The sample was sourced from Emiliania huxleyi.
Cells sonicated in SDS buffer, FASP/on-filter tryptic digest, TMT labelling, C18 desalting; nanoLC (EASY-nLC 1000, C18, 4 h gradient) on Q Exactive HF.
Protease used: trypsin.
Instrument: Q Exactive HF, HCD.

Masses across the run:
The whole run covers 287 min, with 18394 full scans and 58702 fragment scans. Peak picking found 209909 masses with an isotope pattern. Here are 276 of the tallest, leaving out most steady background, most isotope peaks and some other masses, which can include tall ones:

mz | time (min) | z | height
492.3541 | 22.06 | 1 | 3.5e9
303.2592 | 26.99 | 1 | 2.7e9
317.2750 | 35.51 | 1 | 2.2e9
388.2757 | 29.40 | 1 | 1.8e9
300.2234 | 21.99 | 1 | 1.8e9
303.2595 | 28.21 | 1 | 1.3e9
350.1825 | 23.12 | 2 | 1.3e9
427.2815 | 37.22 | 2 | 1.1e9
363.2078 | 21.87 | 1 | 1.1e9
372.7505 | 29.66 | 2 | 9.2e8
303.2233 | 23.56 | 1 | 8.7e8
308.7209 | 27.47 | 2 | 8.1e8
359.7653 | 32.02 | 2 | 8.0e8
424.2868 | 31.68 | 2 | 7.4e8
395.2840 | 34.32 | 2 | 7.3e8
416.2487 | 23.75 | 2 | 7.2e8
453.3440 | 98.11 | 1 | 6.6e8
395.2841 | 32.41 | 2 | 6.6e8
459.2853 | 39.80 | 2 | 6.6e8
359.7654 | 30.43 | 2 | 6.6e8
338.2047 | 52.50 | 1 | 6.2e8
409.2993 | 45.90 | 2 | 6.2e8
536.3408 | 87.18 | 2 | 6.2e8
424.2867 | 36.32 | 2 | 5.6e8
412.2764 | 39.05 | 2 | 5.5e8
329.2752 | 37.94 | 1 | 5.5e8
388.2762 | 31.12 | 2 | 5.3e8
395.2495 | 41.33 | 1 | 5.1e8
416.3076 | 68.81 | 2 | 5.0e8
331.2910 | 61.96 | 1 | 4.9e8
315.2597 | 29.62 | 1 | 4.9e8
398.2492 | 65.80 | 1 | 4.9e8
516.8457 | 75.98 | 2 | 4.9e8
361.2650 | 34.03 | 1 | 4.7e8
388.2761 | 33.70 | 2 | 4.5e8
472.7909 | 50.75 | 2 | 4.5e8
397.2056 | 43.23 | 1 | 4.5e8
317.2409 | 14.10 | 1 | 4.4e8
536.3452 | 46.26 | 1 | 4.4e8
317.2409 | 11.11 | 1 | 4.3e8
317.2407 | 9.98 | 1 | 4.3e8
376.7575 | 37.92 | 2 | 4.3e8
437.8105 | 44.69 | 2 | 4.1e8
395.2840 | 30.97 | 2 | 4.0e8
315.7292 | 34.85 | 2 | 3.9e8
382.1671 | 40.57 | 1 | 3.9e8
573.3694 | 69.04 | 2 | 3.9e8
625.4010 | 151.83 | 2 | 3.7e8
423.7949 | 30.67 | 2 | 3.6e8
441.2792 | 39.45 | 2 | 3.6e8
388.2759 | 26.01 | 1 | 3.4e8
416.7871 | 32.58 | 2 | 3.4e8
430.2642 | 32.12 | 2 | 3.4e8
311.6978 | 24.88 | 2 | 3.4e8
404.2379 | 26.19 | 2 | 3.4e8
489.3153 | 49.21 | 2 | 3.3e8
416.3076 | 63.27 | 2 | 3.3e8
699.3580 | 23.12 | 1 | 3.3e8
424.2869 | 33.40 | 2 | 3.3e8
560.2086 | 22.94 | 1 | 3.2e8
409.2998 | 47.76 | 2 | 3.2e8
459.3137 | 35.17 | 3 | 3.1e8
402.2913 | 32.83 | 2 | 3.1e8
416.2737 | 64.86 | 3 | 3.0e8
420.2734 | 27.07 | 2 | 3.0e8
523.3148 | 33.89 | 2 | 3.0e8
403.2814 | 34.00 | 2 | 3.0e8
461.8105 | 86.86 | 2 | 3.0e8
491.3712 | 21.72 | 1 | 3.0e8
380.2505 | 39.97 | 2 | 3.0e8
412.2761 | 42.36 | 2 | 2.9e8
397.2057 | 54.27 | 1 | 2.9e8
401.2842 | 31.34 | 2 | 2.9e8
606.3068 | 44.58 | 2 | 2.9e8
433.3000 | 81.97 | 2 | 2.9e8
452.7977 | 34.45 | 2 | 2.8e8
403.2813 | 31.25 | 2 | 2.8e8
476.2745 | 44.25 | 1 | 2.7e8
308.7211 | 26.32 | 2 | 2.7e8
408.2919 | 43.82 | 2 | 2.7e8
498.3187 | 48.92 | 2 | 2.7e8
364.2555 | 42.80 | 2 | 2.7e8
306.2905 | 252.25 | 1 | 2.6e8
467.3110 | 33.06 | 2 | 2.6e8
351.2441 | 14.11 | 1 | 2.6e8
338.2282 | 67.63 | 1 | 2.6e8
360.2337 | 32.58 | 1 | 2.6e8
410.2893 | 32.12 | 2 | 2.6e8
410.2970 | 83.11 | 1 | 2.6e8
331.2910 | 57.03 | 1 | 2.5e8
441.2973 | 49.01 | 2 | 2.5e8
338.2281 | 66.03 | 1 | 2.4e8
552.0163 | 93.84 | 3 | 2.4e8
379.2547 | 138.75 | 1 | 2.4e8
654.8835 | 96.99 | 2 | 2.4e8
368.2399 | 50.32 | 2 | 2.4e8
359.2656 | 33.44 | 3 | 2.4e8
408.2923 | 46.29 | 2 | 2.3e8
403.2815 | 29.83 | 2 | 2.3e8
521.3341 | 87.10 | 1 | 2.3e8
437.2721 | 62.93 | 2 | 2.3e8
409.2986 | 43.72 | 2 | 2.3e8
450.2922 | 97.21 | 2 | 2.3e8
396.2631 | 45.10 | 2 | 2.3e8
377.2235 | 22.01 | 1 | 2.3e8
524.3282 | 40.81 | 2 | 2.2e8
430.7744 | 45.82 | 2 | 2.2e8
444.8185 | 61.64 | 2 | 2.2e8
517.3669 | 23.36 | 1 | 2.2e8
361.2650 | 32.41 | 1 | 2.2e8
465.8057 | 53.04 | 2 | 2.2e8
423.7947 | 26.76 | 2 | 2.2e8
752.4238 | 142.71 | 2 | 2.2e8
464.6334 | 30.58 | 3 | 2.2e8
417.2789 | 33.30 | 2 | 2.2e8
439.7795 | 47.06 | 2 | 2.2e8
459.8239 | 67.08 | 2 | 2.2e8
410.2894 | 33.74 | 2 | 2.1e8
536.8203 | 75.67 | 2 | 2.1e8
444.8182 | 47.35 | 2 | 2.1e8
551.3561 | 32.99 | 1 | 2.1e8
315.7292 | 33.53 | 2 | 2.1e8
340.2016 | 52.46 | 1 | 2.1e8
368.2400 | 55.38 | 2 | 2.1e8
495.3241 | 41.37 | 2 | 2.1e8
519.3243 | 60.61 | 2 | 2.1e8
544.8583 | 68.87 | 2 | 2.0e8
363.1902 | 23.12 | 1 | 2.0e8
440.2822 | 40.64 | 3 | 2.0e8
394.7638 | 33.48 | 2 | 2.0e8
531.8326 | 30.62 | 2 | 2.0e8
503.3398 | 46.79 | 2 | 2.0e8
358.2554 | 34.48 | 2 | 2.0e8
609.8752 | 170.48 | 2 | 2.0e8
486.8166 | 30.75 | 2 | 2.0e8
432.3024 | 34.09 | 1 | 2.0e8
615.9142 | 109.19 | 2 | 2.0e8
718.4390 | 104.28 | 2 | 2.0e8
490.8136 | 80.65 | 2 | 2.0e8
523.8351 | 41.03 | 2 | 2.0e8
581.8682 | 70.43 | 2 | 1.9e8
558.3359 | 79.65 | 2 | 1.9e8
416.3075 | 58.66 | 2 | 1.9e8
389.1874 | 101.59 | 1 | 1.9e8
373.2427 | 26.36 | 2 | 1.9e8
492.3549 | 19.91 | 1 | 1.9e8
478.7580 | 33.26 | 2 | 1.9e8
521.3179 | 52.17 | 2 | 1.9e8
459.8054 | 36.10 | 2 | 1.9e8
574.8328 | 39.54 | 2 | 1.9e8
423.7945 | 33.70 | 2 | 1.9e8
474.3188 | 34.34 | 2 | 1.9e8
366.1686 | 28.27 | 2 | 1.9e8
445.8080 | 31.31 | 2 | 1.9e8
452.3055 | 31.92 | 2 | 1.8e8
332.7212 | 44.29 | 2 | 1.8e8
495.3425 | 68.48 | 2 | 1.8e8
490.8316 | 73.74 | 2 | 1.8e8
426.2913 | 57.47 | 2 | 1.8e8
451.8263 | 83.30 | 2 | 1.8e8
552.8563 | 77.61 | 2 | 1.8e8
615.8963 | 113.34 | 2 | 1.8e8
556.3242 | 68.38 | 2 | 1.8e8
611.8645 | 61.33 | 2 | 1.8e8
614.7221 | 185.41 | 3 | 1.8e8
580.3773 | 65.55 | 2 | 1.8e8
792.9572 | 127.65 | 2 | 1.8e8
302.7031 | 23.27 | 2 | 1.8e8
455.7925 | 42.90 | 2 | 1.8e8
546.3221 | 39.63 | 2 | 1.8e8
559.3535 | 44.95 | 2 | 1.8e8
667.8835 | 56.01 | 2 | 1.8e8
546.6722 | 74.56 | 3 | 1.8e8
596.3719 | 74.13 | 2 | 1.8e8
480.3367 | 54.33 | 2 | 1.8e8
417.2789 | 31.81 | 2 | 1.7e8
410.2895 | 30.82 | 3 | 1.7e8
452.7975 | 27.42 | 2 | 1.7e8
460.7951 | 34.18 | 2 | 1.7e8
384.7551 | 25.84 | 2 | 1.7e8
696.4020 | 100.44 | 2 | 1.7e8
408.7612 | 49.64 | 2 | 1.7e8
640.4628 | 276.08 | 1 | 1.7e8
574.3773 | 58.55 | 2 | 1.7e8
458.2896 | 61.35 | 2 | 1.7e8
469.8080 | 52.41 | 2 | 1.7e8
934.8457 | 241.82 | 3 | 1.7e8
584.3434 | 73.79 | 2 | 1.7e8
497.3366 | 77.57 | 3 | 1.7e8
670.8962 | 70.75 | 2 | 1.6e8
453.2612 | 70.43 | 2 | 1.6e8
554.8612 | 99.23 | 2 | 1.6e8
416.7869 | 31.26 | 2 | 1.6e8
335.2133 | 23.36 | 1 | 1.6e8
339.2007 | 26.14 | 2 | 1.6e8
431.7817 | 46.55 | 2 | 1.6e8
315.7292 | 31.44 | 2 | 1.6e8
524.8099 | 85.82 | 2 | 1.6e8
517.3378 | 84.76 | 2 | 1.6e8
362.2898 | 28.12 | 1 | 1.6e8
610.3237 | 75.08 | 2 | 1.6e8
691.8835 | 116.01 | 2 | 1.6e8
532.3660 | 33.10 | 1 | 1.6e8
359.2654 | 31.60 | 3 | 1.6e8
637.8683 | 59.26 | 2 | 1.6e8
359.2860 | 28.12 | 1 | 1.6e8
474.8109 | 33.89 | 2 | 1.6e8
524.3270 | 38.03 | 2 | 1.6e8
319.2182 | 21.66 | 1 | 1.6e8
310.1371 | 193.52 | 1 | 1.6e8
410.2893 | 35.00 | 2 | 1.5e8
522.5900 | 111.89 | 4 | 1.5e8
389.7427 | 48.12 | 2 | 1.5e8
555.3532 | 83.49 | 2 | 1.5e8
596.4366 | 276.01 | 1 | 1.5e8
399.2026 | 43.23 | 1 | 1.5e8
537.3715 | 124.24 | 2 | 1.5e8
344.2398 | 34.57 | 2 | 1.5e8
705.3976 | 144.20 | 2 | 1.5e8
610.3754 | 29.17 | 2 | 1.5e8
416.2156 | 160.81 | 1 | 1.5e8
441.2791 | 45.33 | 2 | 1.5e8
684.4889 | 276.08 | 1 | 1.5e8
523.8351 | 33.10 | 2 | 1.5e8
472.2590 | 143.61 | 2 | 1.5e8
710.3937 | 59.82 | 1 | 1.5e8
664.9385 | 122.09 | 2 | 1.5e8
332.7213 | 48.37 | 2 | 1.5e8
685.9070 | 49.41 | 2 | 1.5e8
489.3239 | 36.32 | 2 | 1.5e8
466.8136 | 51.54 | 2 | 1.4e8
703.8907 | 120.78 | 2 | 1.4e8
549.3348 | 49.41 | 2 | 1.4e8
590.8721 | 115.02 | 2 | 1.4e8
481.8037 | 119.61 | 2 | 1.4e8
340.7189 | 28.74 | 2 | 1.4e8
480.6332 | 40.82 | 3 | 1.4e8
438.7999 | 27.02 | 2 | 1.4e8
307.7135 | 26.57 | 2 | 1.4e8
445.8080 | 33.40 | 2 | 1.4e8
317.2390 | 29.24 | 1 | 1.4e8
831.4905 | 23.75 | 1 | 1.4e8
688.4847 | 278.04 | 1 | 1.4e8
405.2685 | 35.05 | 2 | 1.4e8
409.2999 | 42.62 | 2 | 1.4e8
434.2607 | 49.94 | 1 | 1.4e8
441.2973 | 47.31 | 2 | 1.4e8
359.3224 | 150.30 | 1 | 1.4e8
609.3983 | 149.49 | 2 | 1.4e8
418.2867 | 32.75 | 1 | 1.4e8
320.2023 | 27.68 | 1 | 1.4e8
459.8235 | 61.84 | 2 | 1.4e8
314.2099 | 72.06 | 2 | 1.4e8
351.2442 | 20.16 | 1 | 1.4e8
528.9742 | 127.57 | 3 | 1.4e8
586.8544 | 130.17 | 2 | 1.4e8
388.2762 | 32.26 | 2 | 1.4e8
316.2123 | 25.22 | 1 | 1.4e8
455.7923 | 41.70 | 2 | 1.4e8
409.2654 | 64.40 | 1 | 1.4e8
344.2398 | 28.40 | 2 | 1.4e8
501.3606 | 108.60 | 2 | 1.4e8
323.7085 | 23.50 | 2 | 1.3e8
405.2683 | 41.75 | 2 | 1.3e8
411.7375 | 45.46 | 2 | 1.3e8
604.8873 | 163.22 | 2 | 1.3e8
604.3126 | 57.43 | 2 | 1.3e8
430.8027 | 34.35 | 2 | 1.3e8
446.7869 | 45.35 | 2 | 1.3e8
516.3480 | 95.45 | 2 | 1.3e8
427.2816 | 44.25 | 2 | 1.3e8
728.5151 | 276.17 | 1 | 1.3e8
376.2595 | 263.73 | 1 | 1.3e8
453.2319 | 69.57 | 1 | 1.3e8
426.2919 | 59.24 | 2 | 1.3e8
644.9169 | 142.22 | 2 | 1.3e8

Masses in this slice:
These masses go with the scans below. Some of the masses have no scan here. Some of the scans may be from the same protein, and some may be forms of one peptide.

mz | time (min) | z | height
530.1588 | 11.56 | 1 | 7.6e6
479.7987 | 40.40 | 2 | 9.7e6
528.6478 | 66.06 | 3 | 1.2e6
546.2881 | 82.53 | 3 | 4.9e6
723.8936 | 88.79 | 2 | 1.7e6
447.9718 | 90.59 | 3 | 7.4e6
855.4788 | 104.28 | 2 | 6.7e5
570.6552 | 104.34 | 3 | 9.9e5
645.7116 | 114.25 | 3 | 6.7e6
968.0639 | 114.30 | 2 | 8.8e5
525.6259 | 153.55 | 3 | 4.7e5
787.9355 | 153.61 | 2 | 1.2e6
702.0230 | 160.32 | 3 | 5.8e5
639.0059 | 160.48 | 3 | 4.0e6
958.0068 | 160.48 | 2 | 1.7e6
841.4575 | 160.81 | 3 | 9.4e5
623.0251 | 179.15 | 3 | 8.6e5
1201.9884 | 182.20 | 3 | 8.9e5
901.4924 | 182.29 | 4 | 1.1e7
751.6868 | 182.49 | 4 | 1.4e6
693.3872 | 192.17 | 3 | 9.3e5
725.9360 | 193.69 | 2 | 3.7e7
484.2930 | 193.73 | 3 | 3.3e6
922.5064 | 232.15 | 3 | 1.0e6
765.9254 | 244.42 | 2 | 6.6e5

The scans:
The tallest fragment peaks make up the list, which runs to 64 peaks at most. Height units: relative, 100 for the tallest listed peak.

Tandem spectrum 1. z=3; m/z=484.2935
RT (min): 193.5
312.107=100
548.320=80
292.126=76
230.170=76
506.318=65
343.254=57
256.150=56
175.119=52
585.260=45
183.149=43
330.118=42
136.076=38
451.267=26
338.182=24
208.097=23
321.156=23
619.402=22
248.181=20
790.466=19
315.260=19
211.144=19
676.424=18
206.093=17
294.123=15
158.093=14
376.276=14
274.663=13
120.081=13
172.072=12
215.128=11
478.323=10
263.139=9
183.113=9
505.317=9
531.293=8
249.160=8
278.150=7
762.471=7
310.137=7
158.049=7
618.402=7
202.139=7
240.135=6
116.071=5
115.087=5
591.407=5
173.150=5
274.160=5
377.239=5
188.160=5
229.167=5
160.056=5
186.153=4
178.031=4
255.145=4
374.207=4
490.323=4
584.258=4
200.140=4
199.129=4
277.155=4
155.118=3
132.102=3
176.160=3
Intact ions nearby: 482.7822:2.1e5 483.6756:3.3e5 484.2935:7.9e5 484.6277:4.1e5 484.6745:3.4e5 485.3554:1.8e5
Leading candidate: (tmt)-LYLGNLPIYR
Match confidence: 99%
Competing matches: none in contention
Annotated peaks: 548.320: y4, 230.170: whole tag, 506.318: b2, 343.254: b1, 175.119: y1, 136.076: immonium Y, 451.267: y3, 338.182: y2, 321.156: y2-NH3, 619.402: b3, 790.466: b5, 315.260: a1, 676.424: b4, 158.093: y1-NH3, 274.663: y4(2+), 478.323: a2, 531.293: y4-NH3, 762.471: a5, 591.407: a3, 374.207: PIY internal

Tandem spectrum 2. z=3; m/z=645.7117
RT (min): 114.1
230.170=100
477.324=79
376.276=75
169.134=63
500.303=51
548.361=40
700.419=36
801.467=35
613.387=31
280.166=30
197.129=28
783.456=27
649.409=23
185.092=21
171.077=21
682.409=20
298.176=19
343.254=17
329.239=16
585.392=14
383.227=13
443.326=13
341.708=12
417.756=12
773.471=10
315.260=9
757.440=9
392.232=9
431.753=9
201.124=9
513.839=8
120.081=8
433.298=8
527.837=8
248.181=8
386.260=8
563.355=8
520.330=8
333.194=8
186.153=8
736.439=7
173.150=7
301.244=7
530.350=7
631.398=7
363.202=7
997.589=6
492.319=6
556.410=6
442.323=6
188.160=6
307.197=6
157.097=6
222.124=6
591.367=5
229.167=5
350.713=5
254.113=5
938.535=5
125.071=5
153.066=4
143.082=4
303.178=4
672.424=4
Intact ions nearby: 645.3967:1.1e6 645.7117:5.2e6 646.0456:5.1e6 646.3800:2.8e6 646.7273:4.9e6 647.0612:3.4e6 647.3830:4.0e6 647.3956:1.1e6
Leading candidate: (tmt)-VGNLSTPVTTSTATK(tmt)
Match confidence: 99%
Competing matches: none in contention
Annotated peaks: 230.170: whole tag, 477.324: y2, 376.276: y1, 169.134: PV-CO internal, 500.303: b3, 548.361: y3, 700.419: b5, 801.467: b6, 613.387: b4, 280.166: TPV-H2O internal, 197.129: PV internal, 783.456: b6-H2O, 649.409: y4, 682.409: b5-H2O, 298.176: TPV internal, 329.239: b1, 585.392: a4, 773.471: a6, 201.124: LS internal, 386.260: b2, 736.439: y5, 301.244: a1, 530.350: y3-H2O, 631.398: y4-H2O, 997.589: b8, 938.535: y7, 672.424: a5

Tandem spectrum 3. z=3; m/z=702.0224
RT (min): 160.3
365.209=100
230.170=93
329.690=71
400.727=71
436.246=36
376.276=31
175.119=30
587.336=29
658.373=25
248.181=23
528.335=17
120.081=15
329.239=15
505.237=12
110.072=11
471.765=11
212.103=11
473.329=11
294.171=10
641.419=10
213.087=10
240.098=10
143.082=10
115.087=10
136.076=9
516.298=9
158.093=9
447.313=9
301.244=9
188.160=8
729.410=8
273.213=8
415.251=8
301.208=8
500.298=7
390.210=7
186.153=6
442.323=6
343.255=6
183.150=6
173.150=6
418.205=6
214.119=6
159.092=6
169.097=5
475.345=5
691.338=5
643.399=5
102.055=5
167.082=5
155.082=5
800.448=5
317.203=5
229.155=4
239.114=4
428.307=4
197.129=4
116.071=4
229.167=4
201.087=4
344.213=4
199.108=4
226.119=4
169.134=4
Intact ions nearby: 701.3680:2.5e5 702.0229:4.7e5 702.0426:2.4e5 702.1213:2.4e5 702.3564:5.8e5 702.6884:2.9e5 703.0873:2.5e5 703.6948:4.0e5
Leading candidate: (tmt)-GSAAAAAAAAAAEAESVSNER
Match confidence: 90%
Competing matches: none in contention
Annotated peaks: 230.170: whole tag, 175.119: y1, 587.336: b5, 658.373: b6, 505.237: y4, 516.298: b4, 158.093: y1-NH3, 729.410: b7, 418.205: y3, 691.338: y6, 102.055: immonium E, 800.448: b8

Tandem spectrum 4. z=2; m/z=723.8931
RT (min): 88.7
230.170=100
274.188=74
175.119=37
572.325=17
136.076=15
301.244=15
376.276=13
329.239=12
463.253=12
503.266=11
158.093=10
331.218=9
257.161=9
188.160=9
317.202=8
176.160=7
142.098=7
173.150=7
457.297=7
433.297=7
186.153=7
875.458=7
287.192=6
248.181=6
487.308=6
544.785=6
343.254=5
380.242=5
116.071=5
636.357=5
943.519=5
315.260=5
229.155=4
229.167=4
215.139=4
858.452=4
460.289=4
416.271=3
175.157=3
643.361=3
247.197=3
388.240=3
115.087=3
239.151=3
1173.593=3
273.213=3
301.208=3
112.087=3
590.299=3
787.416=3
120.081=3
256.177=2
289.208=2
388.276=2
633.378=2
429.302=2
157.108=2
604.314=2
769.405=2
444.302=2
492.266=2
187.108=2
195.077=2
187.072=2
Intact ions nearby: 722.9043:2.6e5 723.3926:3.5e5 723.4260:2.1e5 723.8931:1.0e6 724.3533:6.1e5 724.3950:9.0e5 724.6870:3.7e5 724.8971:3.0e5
Leading candidate: (tmt)-VQDAGSALSDVR
Match confidence: 99%
Competing matches: none in contention
Annotated peaks: 230.170: whole tag, 274.188: y2, 175.119: y1, 572.325: b3, 301.244: a1, 329.239: b1, 158.093: y1-NH3, 257.161: y2-NH3, 457.297: b2, 875.458: y9, 858.452: b7, 643.361: b4, 1173.593: b10, 112.087: immonium R-NH3, 787.416: b6, 256.177: y2-H2O, 429.302: a2, 157.108: y1-H2O, 769.405: b6-H2O

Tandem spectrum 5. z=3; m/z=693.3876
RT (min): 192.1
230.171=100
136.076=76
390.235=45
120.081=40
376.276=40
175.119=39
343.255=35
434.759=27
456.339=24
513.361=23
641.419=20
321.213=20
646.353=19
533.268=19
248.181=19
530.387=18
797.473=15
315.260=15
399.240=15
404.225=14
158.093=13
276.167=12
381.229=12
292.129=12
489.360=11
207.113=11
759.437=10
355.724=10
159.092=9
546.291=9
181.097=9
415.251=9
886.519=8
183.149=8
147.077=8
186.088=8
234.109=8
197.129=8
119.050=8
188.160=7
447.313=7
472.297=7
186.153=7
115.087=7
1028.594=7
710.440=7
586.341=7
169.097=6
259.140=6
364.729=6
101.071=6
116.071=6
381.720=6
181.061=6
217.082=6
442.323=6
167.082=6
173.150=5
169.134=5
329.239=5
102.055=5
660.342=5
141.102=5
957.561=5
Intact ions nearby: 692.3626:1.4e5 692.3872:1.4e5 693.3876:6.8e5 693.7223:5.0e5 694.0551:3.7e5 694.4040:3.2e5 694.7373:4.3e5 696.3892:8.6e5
Leading candidate: (tmt)-ILGQSSAAAYQLIEQTR
Match confidence: 99%
Competing matches: none in contention
Annotated peaks: 230.171: whole tag, 136.076: immonium Y, 175.119: y1, 343.255: b1, 456.339: b2, 513.361: b3, 641.419: b4, 646.353: y5, 533.268: y4, 797.473: b6-H2O, 315.260: a1, 404.225: y3, 158.093: y1-NH3, 276.167: y2, 759.437: y6, 886.519: b7, 1028.594: b9, 710.440: b5-H2O, 259.140: y2-NH3, 101.071: immonium Q, 102.055: immonium E, 957.561: b8

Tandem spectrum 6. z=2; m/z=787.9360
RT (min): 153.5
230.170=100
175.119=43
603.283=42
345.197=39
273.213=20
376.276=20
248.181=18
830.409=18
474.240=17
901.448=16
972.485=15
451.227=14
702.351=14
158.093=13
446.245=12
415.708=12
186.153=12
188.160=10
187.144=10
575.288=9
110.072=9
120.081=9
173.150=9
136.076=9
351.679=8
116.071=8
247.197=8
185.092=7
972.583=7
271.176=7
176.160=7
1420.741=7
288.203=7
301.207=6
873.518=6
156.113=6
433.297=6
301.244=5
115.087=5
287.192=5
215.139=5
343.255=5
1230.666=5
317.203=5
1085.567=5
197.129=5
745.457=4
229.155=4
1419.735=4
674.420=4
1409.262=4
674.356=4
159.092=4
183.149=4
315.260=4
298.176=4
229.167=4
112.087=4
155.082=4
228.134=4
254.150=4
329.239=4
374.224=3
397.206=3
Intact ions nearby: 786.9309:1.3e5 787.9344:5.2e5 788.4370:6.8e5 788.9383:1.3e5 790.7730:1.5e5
Leading candidate: (tmt)-DEEVQAALTTLR
Match confidence: 99%
Competing matches: none in contention
Annotated peaks: 230.170: whole tag, 175.119: y1, 603.283: b3, 345.197: b1, 830.409: b5, 474.240: b2, 901.448: b6, 972.485: b7, 702.351: b4, 158.093: y1-NH3, 446.245: a2, 187.144: LT-CO internal, 575.288: a3, 972.583: y9, 271.176: y2-NH3, 288.203: y2, 873.518: y8, 215.139: LT internal, 1230.666: y11, 317.203: a1, 1085.567: b8, 197.129: LT-H2O internal, 745.457: y7, 674.420: y6, 674.356: a4, 112.087: immonium R-NH3, 228.134: VQ internal

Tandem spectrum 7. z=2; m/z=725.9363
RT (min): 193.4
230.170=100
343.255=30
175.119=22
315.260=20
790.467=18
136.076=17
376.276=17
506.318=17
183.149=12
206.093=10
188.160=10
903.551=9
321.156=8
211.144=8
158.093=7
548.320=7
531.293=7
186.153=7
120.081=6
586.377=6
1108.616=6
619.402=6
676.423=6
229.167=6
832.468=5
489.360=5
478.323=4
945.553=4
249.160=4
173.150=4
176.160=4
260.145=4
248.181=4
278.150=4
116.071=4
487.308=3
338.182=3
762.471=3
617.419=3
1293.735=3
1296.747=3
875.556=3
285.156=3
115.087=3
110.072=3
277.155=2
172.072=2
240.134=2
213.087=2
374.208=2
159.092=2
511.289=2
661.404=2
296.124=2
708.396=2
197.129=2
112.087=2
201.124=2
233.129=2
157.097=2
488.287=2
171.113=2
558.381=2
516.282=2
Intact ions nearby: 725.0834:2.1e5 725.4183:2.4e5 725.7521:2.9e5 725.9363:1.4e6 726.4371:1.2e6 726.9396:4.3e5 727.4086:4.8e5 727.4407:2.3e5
Same neutral mass as scan 1, in a different charge state and at about the same time. Recurring here: scan 1's b1, b2, b3, b4, b5, y1, y2 and y4.
Leading candidate: (tmt)-LYLGNLPIYR
Match confidence: 99%
Competing matches: none in contention
Annotated peaks: 230.170: whole tag, 343.255: b1, 175.119: y1, 315.260: a1, 790.467: b5, 136.076: immonium Y, 506.318: b2, 183.149: LP-CO internal, 903.551: b6, 321.156: y2-NH3, 211.144: LP internal, 158.093: y1-NH3, 548.320: y4, 531.293: y4-NH3, 1108.616: y9, 619.402: b3, 676.423: b4, 832.468: y7, 478.323: a2, 945.553: y8, 249.160: YL-CO internal, 338.182: y2, 762.471: a5, 875.556: a6, 285.156: LGN internal, 277.155: YL internal, 172.072: GN internal, 374.208: PIY internal, 661.404: y5, 112.087: immonium R-NH3, 171.113: LG internal

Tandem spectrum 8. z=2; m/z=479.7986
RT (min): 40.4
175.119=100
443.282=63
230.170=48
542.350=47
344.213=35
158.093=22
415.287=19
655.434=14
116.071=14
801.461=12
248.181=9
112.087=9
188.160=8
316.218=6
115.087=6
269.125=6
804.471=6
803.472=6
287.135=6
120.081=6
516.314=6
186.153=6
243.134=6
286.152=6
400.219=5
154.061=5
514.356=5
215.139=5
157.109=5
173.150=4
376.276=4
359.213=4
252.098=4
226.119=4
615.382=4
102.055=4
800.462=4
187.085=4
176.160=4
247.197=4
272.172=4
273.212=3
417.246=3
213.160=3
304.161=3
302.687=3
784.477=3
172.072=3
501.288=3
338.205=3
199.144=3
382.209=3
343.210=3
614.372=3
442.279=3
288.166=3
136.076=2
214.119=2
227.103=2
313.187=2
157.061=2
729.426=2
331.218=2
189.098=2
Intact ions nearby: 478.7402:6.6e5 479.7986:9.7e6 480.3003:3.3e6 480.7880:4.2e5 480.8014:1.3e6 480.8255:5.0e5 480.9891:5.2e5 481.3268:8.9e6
Leading candidate: (tmt)-GGVVLER
Match confidence: 95%
Competing matches: none in contention
Annotated peaks: 175.119: y1, 443.282: b3, 230.170: whole tag, 542.350: b4, 344.213: b2, 158.093: y1-NH3, 415.287: a3, 655.434: b5, 112.087: immonium R-NH3, 316.218: a2, 287.135: y2-NH3, 516.314: y4, 243.134: LE internal, 286.152: y2-H2O, 400.219: y3-NH3, 514.356: a4, 215.139: LE-CO internal, 157.109: y1-H2O, 615.382: y5, 102.055: immonium E, 417.246: y3, 213.160: VL internal, 304.161: y2, 784.477: b6, 199.144: VV internal

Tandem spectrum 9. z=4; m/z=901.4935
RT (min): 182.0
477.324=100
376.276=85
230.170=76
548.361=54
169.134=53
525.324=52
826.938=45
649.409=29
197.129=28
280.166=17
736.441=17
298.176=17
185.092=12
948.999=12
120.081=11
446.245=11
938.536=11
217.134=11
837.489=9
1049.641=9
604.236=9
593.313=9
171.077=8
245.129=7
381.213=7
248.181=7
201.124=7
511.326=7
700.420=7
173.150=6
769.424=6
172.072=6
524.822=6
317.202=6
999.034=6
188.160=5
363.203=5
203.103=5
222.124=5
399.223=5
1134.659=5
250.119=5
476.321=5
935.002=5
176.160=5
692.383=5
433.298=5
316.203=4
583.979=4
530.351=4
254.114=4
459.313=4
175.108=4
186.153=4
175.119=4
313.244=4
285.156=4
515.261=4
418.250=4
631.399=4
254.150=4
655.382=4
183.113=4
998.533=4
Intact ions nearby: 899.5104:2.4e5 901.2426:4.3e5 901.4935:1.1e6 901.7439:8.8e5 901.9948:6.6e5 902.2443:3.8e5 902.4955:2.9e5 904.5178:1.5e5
Leading candidate: (tmt)-SEFVK(tmt)PYNNDPFVGNLSTPVTTSTATK(tmt) with an M+1 precursor
Match confidence: 98%
Competing matches: none in contention
Annotated peaks: 477.324: y2, 376.276: y1, 230.170: whole tag, 548.361: y3, 169.134: PV-CO internal, 525.324: b5(2+), 826.938: b10(2+), 649.409: y4, 197.129: PV internal, 280.166: TPV-H2O internal, 736.441: y5, 298.176: TPV internal, 185.092: TT-H2O internal, 948.999: b12(2+), 120.081: immonium F, 446.245: b2, 938.536: y7, 217.134: PF-CO internal, 837.489: y6, 1049.641: b5, 604.236: PYNND internal, 593.313: b3, 245.129: PF internal, 201.124: LS internal, 769.424: b9(2+), 172.072: GN internal, 317.202: b1, 999.034: b13(2+) 13C, 203.103: TT internal, 399.223: LSTP internal, 1134.659: y9, 692.383: b4, 316.203: y4-H2O(2+), 530.351: y3-H2O, 459.313: y2-H2O, 175.108: TT-CO internal, 285.156: GNL internal, 515.261: PFVGN internal, 418.250: a2, 631.399: y4-H2O, 655.382: b7(2+), 183.113: LS-H2O internal, 998.533: b13(2+)

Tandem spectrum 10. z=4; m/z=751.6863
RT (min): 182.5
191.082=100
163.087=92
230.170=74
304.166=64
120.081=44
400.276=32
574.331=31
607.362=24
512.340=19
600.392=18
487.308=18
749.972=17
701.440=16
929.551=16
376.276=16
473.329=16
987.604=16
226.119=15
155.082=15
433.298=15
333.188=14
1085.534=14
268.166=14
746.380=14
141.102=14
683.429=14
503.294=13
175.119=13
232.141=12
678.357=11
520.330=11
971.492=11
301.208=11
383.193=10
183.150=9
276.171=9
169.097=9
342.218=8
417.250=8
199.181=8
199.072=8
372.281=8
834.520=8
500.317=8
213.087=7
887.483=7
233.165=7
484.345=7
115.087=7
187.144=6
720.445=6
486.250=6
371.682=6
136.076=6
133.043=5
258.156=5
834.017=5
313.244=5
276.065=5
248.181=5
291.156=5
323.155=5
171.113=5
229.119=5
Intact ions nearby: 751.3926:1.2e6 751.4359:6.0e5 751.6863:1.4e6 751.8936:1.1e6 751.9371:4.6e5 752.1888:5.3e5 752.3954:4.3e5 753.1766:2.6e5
Leading candidate: unassigned

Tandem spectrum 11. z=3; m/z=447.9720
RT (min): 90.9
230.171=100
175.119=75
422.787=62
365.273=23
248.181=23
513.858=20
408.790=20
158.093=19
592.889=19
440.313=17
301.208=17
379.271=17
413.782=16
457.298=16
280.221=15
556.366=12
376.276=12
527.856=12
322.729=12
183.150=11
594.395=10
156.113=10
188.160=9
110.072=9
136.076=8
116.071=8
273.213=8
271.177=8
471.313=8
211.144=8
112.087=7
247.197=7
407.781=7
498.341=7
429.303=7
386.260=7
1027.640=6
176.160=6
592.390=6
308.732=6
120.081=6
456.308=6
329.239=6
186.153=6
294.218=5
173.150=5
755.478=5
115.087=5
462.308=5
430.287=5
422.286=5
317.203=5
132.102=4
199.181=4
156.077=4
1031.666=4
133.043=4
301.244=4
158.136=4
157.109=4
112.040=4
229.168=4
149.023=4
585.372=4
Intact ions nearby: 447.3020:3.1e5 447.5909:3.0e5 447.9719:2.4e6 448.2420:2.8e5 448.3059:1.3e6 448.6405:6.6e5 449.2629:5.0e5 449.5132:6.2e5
Leading candidate: (tmt)-K(tmt)GLSPLLR
Match confidence: 99%
Competing matches: none in contention
Annotated peaks: 230.171: whole tag, 175.119: y1, 422.787: b4(2+), 158.093: y1-NH3, 379.271: b3(2+), 413.782: b4-H2O(2+), 527.856: b6(2+), 322.729: b2(2+), 271.177: y2-NH3, 471.313: b5(2+), 112.087: immonium R-NH3, 498.341: y4, 294.218: b1(2+), 755.478: y7, 462.308: b5-H2O(2+), 157.109: y1-H2O, 585.372: y5

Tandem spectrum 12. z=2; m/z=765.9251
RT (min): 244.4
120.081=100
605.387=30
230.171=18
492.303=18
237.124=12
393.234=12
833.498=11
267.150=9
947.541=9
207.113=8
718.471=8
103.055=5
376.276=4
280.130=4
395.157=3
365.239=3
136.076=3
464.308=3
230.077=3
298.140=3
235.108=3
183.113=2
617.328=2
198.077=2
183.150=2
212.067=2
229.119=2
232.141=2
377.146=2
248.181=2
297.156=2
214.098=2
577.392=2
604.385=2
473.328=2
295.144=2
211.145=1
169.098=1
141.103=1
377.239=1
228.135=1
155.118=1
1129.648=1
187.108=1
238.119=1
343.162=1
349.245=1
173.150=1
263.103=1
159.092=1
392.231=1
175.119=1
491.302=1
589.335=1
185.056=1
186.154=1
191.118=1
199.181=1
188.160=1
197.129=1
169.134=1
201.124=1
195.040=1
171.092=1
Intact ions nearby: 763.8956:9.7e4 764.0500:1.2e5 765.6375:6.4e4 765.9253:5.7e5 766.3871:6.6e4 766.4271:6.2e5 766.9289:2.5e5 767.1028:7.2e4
Leading candidate: (tmt)-YVLLDNISFFA
Match confidence: 99%
Competing matches: none in contention
Annotated peaks: 120.081: immonium F, 605.387: b3, 230.171: whole tag, 492.303: b2, 237.124: y2, 393.234: b1, 833.498: b5, 267.150: FF-CO internal, 947.541: b6, 207.113: SF-CO internal, 718.471: b4, 365.239: a1, 136.076: immonium Y, 464.308: a2, 230.077: DN internal, 235.108: SF internal, 183.113: IS-H2O internal, 229.119: LD internal, 577.392: a3, 295.144: FF internal, 228.135: NI internal, 1129.648: b8-H2O, 343.162: LDN internal, 201.124: IS internal

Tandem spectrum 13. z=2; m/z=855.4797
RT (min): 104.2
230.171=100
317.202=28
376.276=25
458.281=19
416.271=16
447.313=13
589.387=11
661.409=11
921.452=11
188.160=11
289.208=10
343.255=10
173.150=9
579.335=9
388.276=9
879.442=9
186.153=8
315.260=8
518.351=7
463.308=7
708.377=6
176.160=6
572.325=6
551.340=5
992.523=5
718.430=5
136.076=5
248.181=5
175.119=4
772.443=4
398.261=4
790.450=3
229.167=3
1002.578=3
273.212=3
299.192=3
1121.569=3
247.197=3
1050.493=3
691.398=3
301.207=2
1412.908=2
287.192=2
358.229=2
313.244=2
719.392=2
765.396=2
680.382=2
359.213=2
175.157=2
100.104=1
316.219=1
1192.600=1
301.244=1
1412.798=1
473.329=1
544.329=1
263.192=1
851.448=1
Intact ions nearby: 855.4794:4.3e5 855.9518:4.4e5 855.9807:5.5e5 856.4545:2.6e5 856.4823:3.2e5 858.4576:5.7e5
Leading candidate: (tmt)-SVYEGNLEAAAK(tmt)
Match confidence: 99%
Competing matches: none in contention
Annotated peaks: 230.171: whole tag, 317.202: b1, 376.276: y1, 416.271: b2, 447.313: y2, 589.387: y4, 289.208: a1, 579.335: b3, 388.276: a2, 879.442: b6, 518.351: y3, 708.377: b4, 551.340: a3, 992.523: b7, 718.430: y5, 136.076: immonium Y, 398.261: b2-H2O, 1002.578: y8, 1121.569: b8, 765.396: b5, 680.382: a4, 1192.600: b9, 851.448: a6

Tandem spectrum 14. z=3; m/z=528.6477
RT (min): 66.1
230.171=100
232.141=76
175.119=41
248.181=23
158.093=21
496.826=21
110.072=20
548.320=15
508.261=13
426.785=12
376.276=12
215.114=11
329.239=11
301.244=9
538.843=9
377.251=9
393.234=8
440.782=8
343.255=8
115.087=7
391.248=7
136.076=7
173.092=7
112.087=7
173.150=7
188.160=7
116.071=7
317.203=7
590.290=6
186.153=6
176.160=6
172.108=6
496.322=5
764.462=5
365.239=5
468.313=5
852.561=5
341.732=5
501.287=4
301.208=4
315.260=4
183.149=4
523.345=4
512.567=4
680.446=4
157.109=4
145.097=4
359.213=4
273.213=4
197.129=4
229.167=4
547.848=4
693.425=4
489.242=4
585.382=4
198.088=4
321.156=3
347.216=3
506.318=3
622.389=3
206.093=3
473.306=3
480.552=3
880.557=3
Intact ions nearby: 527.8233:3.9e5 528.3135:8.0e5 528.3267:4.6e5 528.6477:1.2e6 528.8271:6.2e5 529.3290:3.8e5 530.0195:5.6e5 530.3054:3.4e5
Leading candidate: (tmt)-VRPGAAVLTAADGR with an M+1 precursor
Match confidence: 99%
Competing matches: none in contention
Annotated peaks: 230.171: whole tag, 232.141: y2, 175.119: y1, 158.093: y1-NH3, 215.114: y2-NH3, 329.239: b1, 301.244: a1, 538.843: b9-H2O(2+), 440.782: b7(2+), 391.248: b6(2+), 112.087: immonium R-NH3, 590.290: y6, 764.462: b6-NH3, 468.313: b2-NH3, 852.561: a7, 157.109: y1-H2O, 547.848: b9(2+), 693.425: b5-NH3, 489.242: y5, 347.216: b5-NH3(2+), 622.389: b4-NH3, 880.557: b7

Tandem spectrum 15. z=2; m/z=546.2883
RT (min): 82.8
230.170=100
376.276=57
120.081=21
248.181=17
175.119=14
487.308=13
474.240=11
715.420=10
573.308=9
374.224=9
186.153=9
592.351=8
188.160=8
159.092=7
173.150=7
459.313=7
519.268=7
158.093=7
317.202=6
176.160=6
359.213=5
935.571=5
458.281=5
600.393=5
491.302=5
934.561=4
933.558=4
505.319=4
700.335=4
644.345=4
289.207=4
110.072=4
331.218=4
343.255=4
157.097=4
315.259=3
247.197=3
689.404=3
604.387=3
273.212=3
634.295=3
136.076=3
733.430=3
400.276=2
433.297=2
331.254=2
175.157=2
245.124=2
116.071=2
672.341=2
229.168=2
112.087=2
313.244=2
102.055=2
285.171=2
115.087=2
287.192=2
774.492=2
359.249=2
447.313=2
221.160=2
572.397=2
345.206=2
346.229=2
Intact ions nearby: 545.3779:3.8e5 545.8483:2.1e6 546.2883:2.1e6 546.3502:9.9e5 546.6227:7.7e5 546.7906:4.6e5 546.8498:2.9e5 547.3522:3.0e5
Leading candidate: (tmt)-LDDAWSR
Match confidence: 75%
Competing matches: none in contention
Annotated peaks: 230.170: whole tag, 175.119: y1, 573.308: b3, 159.092: immonium W, 519.268: y4, 158.093: y1-NH3, 458.281: b2, 644.345: b4, 343.255: b1, 315.259: a1, 634.295: y5, 245.124: y2-NH3, 112.087: immonium R-NH3

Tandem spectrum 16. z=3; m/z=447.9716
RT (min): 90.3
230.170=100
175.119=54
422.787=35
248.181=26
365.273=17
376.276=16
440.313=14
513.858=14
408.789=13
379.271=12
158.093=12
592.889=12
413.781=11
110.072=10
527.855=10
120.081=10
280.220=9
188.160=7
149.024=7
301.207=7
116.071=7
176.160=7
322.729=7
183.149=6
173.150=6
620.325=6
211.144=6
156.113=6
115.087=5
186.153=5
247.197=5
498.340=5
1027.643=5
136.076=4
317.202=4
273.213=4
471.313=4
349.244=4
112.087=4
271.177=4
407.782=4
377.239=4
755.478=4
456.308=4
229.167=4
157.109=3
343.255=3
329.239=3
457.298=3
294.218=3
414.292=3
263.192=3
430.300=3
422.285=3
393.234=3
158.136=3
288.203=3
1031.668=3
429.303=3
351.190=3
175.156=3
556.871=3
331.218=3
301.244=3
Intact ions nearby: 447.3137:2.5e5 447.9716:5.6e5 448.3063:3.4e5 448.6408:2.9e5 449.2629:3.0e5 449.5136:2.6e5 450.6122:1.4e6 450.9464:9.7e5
Same precursor as scan 11. Recurring here: scan 11's b2(2+), b3(2+), b4(2+), b5(2+), b6(2+), y1, y4 and y7.
Leading candidate: (tmt)-K(tmt)GLSPLLR
Match confidence: 99%
Competing matches: none in contention
Annotated peaks: 230.170: whole tag, 175.119: y1, 422.787: b4(2+), 379.271: b3(2+), 158.093: y1-NH3, 413.781: b4-H2O(2+), 527.855: b6(2+), 322.729: b2(2+), 498.340: y4, 471.313: b5(2+), 112.087: immonium R-NH3, 271.177: y2-NH3, 755.478: y7, 157.109: y1-H2O, 294.218: b1(2+), 288.203: y2

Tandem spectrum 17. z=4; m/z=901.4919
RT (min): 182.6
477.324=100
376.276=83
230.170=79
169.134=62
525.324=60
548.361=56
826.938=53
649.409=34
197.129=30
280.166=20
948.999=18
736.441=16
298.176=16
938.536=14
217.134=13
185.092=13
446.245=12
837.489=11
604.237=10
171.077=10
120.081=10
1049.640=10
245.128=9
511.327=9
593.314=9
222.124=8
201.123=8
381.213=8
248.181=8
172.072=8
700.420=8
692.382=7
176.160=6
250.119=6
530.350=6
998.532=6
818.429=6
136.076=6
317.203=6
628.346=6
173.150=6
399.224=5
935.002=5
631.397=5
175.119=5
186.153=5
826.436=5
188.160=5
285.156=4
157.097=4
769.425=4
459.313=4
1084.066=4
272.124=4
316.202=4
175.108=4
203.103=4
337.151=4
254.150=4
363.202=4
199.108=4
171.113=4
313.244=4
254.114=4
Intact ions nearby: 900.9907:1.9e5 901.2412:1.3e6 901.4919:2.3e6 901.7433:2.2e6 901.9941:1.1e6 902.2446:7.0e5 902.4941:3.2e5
Leading candidate: (tmt)-SEFVK(tmt)PYNNDPFVGNLSTPVTTSTATK(tmt) with an M+1 precursor
Match confidence: 99%
Competing matches: none in contention
Annotated peaks: 477.324: y2, 376.276: y1, 230.170: whole tag, 169.134: PV-CO internal, 525.324: b5(2+), 548.361: y3, 826.938: b10(2+), 649.409: y4, 197.129: PV internal, 280.166: TPV-H2O internal, 948.999: b12(2+), 736.441: y5, 298.176: TPV internal, 938.536: y7, 217.134: PF-CO internal, 185.092: TT-H2O internal, 446.245: b2, 837.489: y6, 604.237: PYNND internal, 120.081: immonium F, 1049.640: b5, 245.128: PF internal, 593.314: b3, 201.123: LS internal, 172.072: GN internal, 692.382: b4, 530.350: y3-H2O, 998.532: b13(2+), 818.429: b10-NH3(2+), 136.076: immonium Y, 317.203: b1, 628.346: PFVGNL internal, 399.224: LSTP internal, 631.397: y4-H2O, 285.156: GNL internal, 157.097: VG internal, 769.425: b9(2+), 459.313: y2-H2O, 1084.066: b15(2+), 316.202: y4-H2O(2+), 175.108: TT-CO internal, 203.103: TT internal, 199.108: TP internal, 171.113: TP-CO internal

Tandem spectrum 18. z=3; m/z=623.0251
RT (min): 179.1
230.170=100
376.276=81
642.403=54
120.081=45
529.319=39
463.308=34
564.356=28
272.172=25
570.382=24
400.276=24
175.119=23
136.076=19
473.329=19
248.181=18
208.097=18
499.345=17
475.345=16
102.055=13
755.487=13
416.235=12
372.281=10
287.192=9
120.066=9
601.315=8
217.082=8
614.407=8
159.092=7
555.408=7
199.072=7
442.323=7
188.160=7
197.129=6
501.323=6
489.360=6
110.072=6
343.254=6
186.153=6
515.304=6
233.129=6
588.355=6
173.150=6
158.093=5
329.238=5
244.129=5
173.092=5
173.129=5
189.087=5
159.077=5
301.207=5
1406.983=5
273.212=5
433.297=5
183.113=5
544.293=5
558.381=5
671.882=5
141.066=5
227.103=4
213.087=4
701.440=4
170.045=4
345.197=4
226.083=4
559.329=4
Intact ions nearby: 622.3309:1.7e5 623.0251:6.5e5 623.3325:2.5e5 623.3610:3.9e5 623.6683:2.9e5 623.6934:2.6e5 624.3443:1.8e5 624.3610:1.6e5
Leading candidate: no peptide assigned

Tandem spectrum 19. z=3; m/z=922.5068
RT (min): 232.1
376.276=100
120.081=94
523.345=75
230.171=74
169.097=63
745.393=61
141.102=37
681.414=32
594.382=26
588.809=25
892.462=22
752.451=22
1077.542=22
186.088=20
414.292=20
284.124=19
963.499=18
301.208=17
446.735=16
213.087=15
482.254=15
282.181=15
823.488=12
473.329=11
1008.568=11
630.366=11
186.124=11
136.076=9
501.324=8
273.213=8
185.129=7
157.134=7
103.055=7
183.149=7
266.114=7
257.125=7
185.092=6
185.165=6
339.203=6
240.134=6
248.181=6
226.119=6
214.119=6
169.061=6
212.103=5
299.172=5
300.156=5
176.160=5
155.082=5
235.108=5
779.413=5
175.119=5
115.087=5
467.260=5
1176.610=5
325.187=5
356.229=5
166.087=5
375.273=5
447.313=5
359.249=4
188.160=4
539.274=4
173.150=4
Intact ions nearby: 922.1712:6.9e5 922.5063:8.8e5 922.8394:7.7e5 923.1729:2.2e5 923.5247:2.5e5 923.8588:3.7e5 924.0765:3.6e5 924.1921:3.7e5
Leading candidate: (tmt)-ALSEDFANVLADPALGQAASAFK(tmt) with an M+1 precursor
Match confidence: 99%
Competing matches: none in contention
Annotated peaks: 376.276: y1, 120.081: immonium F, 523.345: y2, 230.171: whole tag, 169.097: PA internal, 745.393: b5, 141.102: PA-CO internal, 681.414: y4, 594.382: y3, 892.462: b6, 752.451: y5, 1077.542: b8, 186.088: AN internal, 414.292: b2, 284.124: ADP internal, 963.499: b7, 301.208: b1, 213.087: DP internal, 282.181: PAL internal, 823.488: y6, 473.329: a3, 1008.568: y8, 630.366: b4, 186.124: NV-CO internal, 501.324: b3, 273.213: a1, 185.129: LA internal, 157.134: LA-CO internal, 257.125: GQA internal, 185.092: DP-CO internal, 339.203: PALG internal, 214.119: NV internal, 299.172: LGQ internal, 300.156: LAD internal, 467.260: PALGQ internal, 1176.610: b9, 359.249: y1-NH3

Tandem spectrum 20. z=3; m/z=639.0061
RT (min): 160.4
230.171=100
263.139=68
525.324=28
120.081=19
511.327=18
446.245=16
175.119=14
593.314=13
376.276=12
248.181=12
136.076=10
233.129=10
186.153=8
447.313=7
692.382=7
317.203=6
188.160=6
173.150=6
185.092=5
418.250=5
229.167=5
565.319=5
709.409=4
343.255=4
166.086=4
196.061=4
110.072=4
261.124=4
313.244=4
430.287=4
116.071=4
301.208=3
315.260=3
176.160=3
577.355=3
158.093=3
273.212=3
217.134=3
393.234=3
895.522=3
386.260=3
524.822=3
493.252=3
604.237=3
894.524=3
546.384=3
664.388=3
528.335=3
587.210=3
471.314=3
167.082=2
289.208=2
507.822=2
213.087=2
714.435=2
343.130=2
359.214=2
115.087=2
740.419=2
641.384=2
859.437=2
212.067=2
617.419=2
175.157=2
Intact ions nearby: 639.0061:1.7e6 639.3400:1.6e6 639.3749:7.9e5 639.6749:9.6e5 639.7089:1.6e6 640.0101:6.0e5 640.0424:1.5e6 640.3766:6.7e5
Leading candidate: (tmt)-SEFVK(tmt)PYNNDPF
Match confidence: 99%
Competing matches: none in contention
Annotated peaks: 230.171: whole tag, 263.139: y2, 525.324: b5(2+), 120.081: immonium F, 446.245: b2, 593.314: b3, 136.076: immonium Y, 692.382: b4, 317.203: b1, 418.250: a2, 565.319: a3, 166.086: y1, 604.237: PYNND internal, 664.388: a4, 289.208: a1

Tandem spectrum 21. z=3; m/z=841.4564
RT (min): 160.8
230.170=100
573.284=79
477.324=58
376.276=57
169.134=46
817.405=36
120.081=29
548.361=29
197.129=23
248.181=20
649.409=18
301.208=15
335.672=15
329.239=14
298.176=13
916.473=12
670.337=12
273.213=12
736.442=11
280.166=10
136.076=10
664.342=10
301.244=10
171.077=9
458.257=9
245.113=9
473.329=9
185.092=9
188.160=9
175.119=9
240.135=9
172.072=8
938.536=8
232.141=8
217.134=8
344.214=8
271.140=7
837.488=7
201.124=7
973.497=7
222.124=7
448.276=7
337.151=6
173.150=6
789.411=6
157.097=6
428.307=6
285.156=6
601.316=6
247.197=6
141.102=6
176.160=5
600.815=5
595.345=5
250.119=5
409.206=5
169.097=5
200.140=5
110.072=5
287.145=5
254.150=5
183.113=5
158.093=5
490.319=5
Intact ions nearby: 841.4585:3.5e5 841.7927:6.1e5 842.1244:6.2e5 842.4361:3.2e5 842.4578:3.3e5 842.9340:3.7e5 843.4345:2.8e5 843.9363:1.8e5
Relative to scan 2, the neutral mass is about 587.23 Da heavier. The peaks in common include scan 2's y1, y2, y3, y4, y5 and y7. Shifted by that mass: scan 2's b1 to 916.473 (b6 here), b2 to 973.497 (b7 here).
Leading candidate: (tmt)-NNDPFVGNLSTPVTTSTATK(tmt)
Match confidence: 99%
Competing matches: none in contention
Annotated peaks: 230.170: whole tag, 573.284: b3, 477.324: y2, 376.276: y1, 169.134: PV-CO internal, 817.405: b5, 120.081: immonium F, 548.361: y3, 197.129: PV internal, 649.409: y4, 298.176: TPV internal, 916.473: b6, 670.337: b4, 736.442: y5, 280.166: TPV-H2O internal, 458.257: b2, 172.072: GN internal, 938.536: y7, 344.214: b1, 271.140: VGN internal, 837.488: y6, 201.124: LS internal, 973.497: b7, 789.411: a5, 157.097: VG internal, 285.156: GNL internal, 183.113: LS-H2O internal

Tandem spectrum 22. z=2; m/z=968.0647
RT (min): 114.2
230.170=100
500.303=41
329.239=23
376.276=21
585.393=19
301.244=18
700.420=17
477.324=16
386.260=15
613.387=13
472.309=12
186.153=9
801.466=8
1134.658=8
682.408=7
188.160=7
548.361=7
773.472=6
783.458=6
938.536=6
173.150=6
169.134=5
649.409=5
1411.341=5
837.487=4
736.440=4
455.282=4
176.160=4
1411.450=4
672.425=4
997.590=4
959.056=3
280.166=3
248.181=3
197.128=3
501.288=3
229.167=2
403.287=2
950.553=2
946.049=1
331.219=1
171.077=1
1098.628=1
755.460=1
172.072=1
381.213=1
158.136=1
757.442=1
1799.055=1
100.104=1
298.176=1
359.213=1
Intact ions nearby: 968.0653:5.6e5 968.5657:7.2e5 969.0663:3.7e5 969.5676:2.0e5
The same neutral mass as scan 2, in a different charge state and at about the same time. Recurring here: that scan's b6, b8, y1, y2, y3, y4, y5 and y7.
Leading candidate: (tmt)-VGNLSTPVTTSTATK(tmt)
Match confidence: 99%
Competing matches: none in contention
Annotated peaks: 230.170: whole tag, 500.303: b3, 329.239: b1, 376.276: y1, 585.393: a4, 301.244: a1, 700.420: b5, 477.324: y2, 386.260: b2, 613.387: b4, 472.309: a3, 801.466: b6, 1134.658: y9, 682.408: b5-H2O, 548.361: y3, 773.472: a6, 783.458: b6-H2O, 938.536: y7, 169.134: PV-CO internal, 649.409: y4, 837.487: y6, 736.440: y5, 672.425: a5, 997.590: b8, 959.056: prec-H2O(2+), 280.166: TPV-H2O internal, 197.128: PV internal, 1098.628: b9, 172.072: GN internal, 298.176: TPV internal

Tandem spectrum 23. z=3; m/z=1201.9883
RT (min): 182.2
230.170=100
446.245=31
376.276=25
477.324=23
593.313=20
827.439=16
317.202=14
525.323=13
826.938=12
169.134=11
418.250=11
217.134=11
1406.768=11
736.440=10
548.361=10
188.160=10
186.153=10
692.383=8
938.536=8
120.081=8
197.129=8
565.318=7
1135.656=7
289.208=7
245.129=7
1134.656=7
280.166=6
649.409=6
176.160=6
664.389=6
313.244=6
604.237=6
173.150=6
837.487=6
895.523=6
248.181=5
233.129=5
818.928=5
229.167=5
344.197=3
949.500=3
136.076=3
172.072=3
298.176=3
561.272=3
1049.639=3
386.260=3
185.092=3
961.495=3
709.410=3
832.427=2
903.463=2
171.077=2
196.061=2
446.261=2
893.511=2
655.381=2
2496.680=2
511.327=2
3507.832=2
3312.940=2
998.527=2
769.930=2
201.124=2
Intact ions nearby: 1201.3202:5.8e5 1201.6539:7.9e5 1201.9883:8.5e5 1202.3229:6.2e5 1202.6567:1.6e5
Leading candidate: (tmt)-SEFVK(tmt)PYNNDPFVGNLSTPVTTSTATK(tmt) with an M+2 precursor
Match confidence: 98%
Competing matches: none in contention
Annotated peaks: 230.170: whole tag, 446.245: b2, 376.276: y1, 477.324: y2, 593.313: b3, 827.439: b10(2+) 13C, 317.202: b1, 525.323: b5(2+), 826.938: b10(2+), 169.134: PV-CO internal, 418.250: a2, 217.134: PF-CO internal, 1406.768: b8-NH3, 736.440: y5, 548.361: y3, 692.383: b4, 938.536: y7, 120.081: immonium F, 197.129: PV internal, 565.318: a3, 1135.656: y9 13C, 289.208: a1, 245.129: PF internal, 1134.656: y9, 280.166: TPV-H2O internal, 649.409: y4, 664.389: a4, 604.237: PYNND internal, 837.487: y6, 344.197: PFV internal, 136.076: immonium Y, 172.072: GN internal, 298.176: TPV internal, 1049.639: b5, 709.410: y12-H2O(2+), 655.381: b7(2+), 998.527: b13(2+), 201.124: LS internal

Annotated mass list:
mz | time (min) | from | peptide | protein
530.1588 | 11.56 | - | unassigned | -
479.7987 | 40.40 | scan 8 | (tmt)-GGVVLER | Uncharacterized protein (R1D7S3)
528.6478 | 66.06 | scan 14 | (tmt)-VRPGAAVLTAADGR with an M+1 precursor | Uncharacterized protein (R1D7S3)
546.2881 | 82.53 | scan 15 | (tmt)-LDDAWSR (uncertain) | Uncharacterized protein (R1D7S3), if the peptide is right
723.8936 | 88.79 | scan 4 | (tmt)-VQDAGSALSDVR | J domain-containing protein (A0A7S3RTT8)
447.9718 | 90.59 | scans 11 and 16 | (tmt)-K(tmt)GLSPLLR | psaL
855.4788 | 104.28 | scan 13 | (tmt)-SVYEGNLEAAAK(tmt) | J domain-containing protein (A0A7S3RTT8)
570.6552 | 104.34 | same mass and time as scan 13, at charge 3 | (tmt)-SVYEGNLEAAAK(tmt) | J domain-containing protein (A0A7S3RTT8)
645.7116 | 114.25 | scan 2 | (tmt)-VGNLSTPVTTSTATK(tmt) | psaL
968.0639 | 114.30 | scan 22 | (tmt)-VGNLSTPVTTSTATK(tmt) | psaL
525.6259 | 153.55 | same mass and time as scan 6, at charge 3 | (tmt)-DEEVQAALTTLR | Uncharacterized protein (A0A7S3W9U3)
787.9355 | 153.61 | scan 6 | (tmt)-DEEVQAALTTLR | Uncharacterized protein (A0A7S3W9U3)
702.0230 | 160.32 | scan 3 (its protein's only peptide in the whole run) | (tmt)-GSAAAAAAAAAAEAESVSNER | PWI domain-containing protein (R1BED9) (rests on one peptide)
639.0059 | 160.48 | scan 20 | (tmt)-SEFVK(tmt)PYNNDPF | psaL
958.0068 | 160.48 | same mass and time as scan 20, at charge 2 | (tmt)-SEFVK(tmt)PYNNDPF | psaL
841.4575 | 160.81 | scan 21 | (tmt)-NNDPFVGNLSTPVTTSTATK(tmt) | psaL
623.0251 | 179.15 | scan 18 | unassigned | -
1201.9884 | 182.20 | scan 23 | (tmt)-SEFVK(tmt)PYNNDPFVGNLSTPVTTSTATK(tmt) with an M+2 precursor | psaL
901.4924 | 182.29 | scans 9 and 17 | (tmt)-SEFVK(tmt)PYNNDPFVGNLSTPVTTSTATK(tmt) with an M+1 precursor | psaL
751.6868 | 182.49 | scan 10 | unassigned | -
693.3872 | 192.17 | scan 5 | (tmt)-ILGQSSAAAYQLIEQTR | Uncharacterized protein (A0A7S3W9U3)
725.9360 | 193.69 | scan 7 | (tmt)-LYLGNLPIYR | psaL
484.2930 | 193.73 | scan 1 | (tmt)-LYLGNLPIYR | psaL
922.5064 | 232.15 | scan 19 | (tmt)-ALSEDFANVLADPALGQAASAFK(tmt) with an M+1 precursor | J domain-containing protein (A0A7S3RTT8)
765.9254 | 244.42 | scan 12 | (tmt)-YVLLDNISFFA | psaL

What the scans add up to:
- Scans 1, 2, 7, 9, 11, 12, 16, 17, 20, 21, 22 and 23: 7 peptides of Photosystem I reaction center subunit XI (psaL, Q4G3B5). These scans cover residues 2-46 and 135-145 of its 145 residues.
- Scans 4, 13 and 19: 3 peptides of J domain-containing protein (EHUX00137_LOCUS7176, A0A7S3RTT8). These scans cover residues 26-37, 94-116 and 185-196 of its 660 residues.
- Scans 5 and 6: 2 peptides of Uncharacterized protein (EHUX00137_LOCUS14787, A0A7S3W9U3). These scans cover residues 67-83 and 140-151 of its 190 residues.
- Scans 8 and 14: 2 peptides of Uncharacterized protein (EMIHUDRAFT_471269, R1D7S3). These scans cover residues 201-207 and 215-228 of its 612 residues. Scan 15 may belong here too.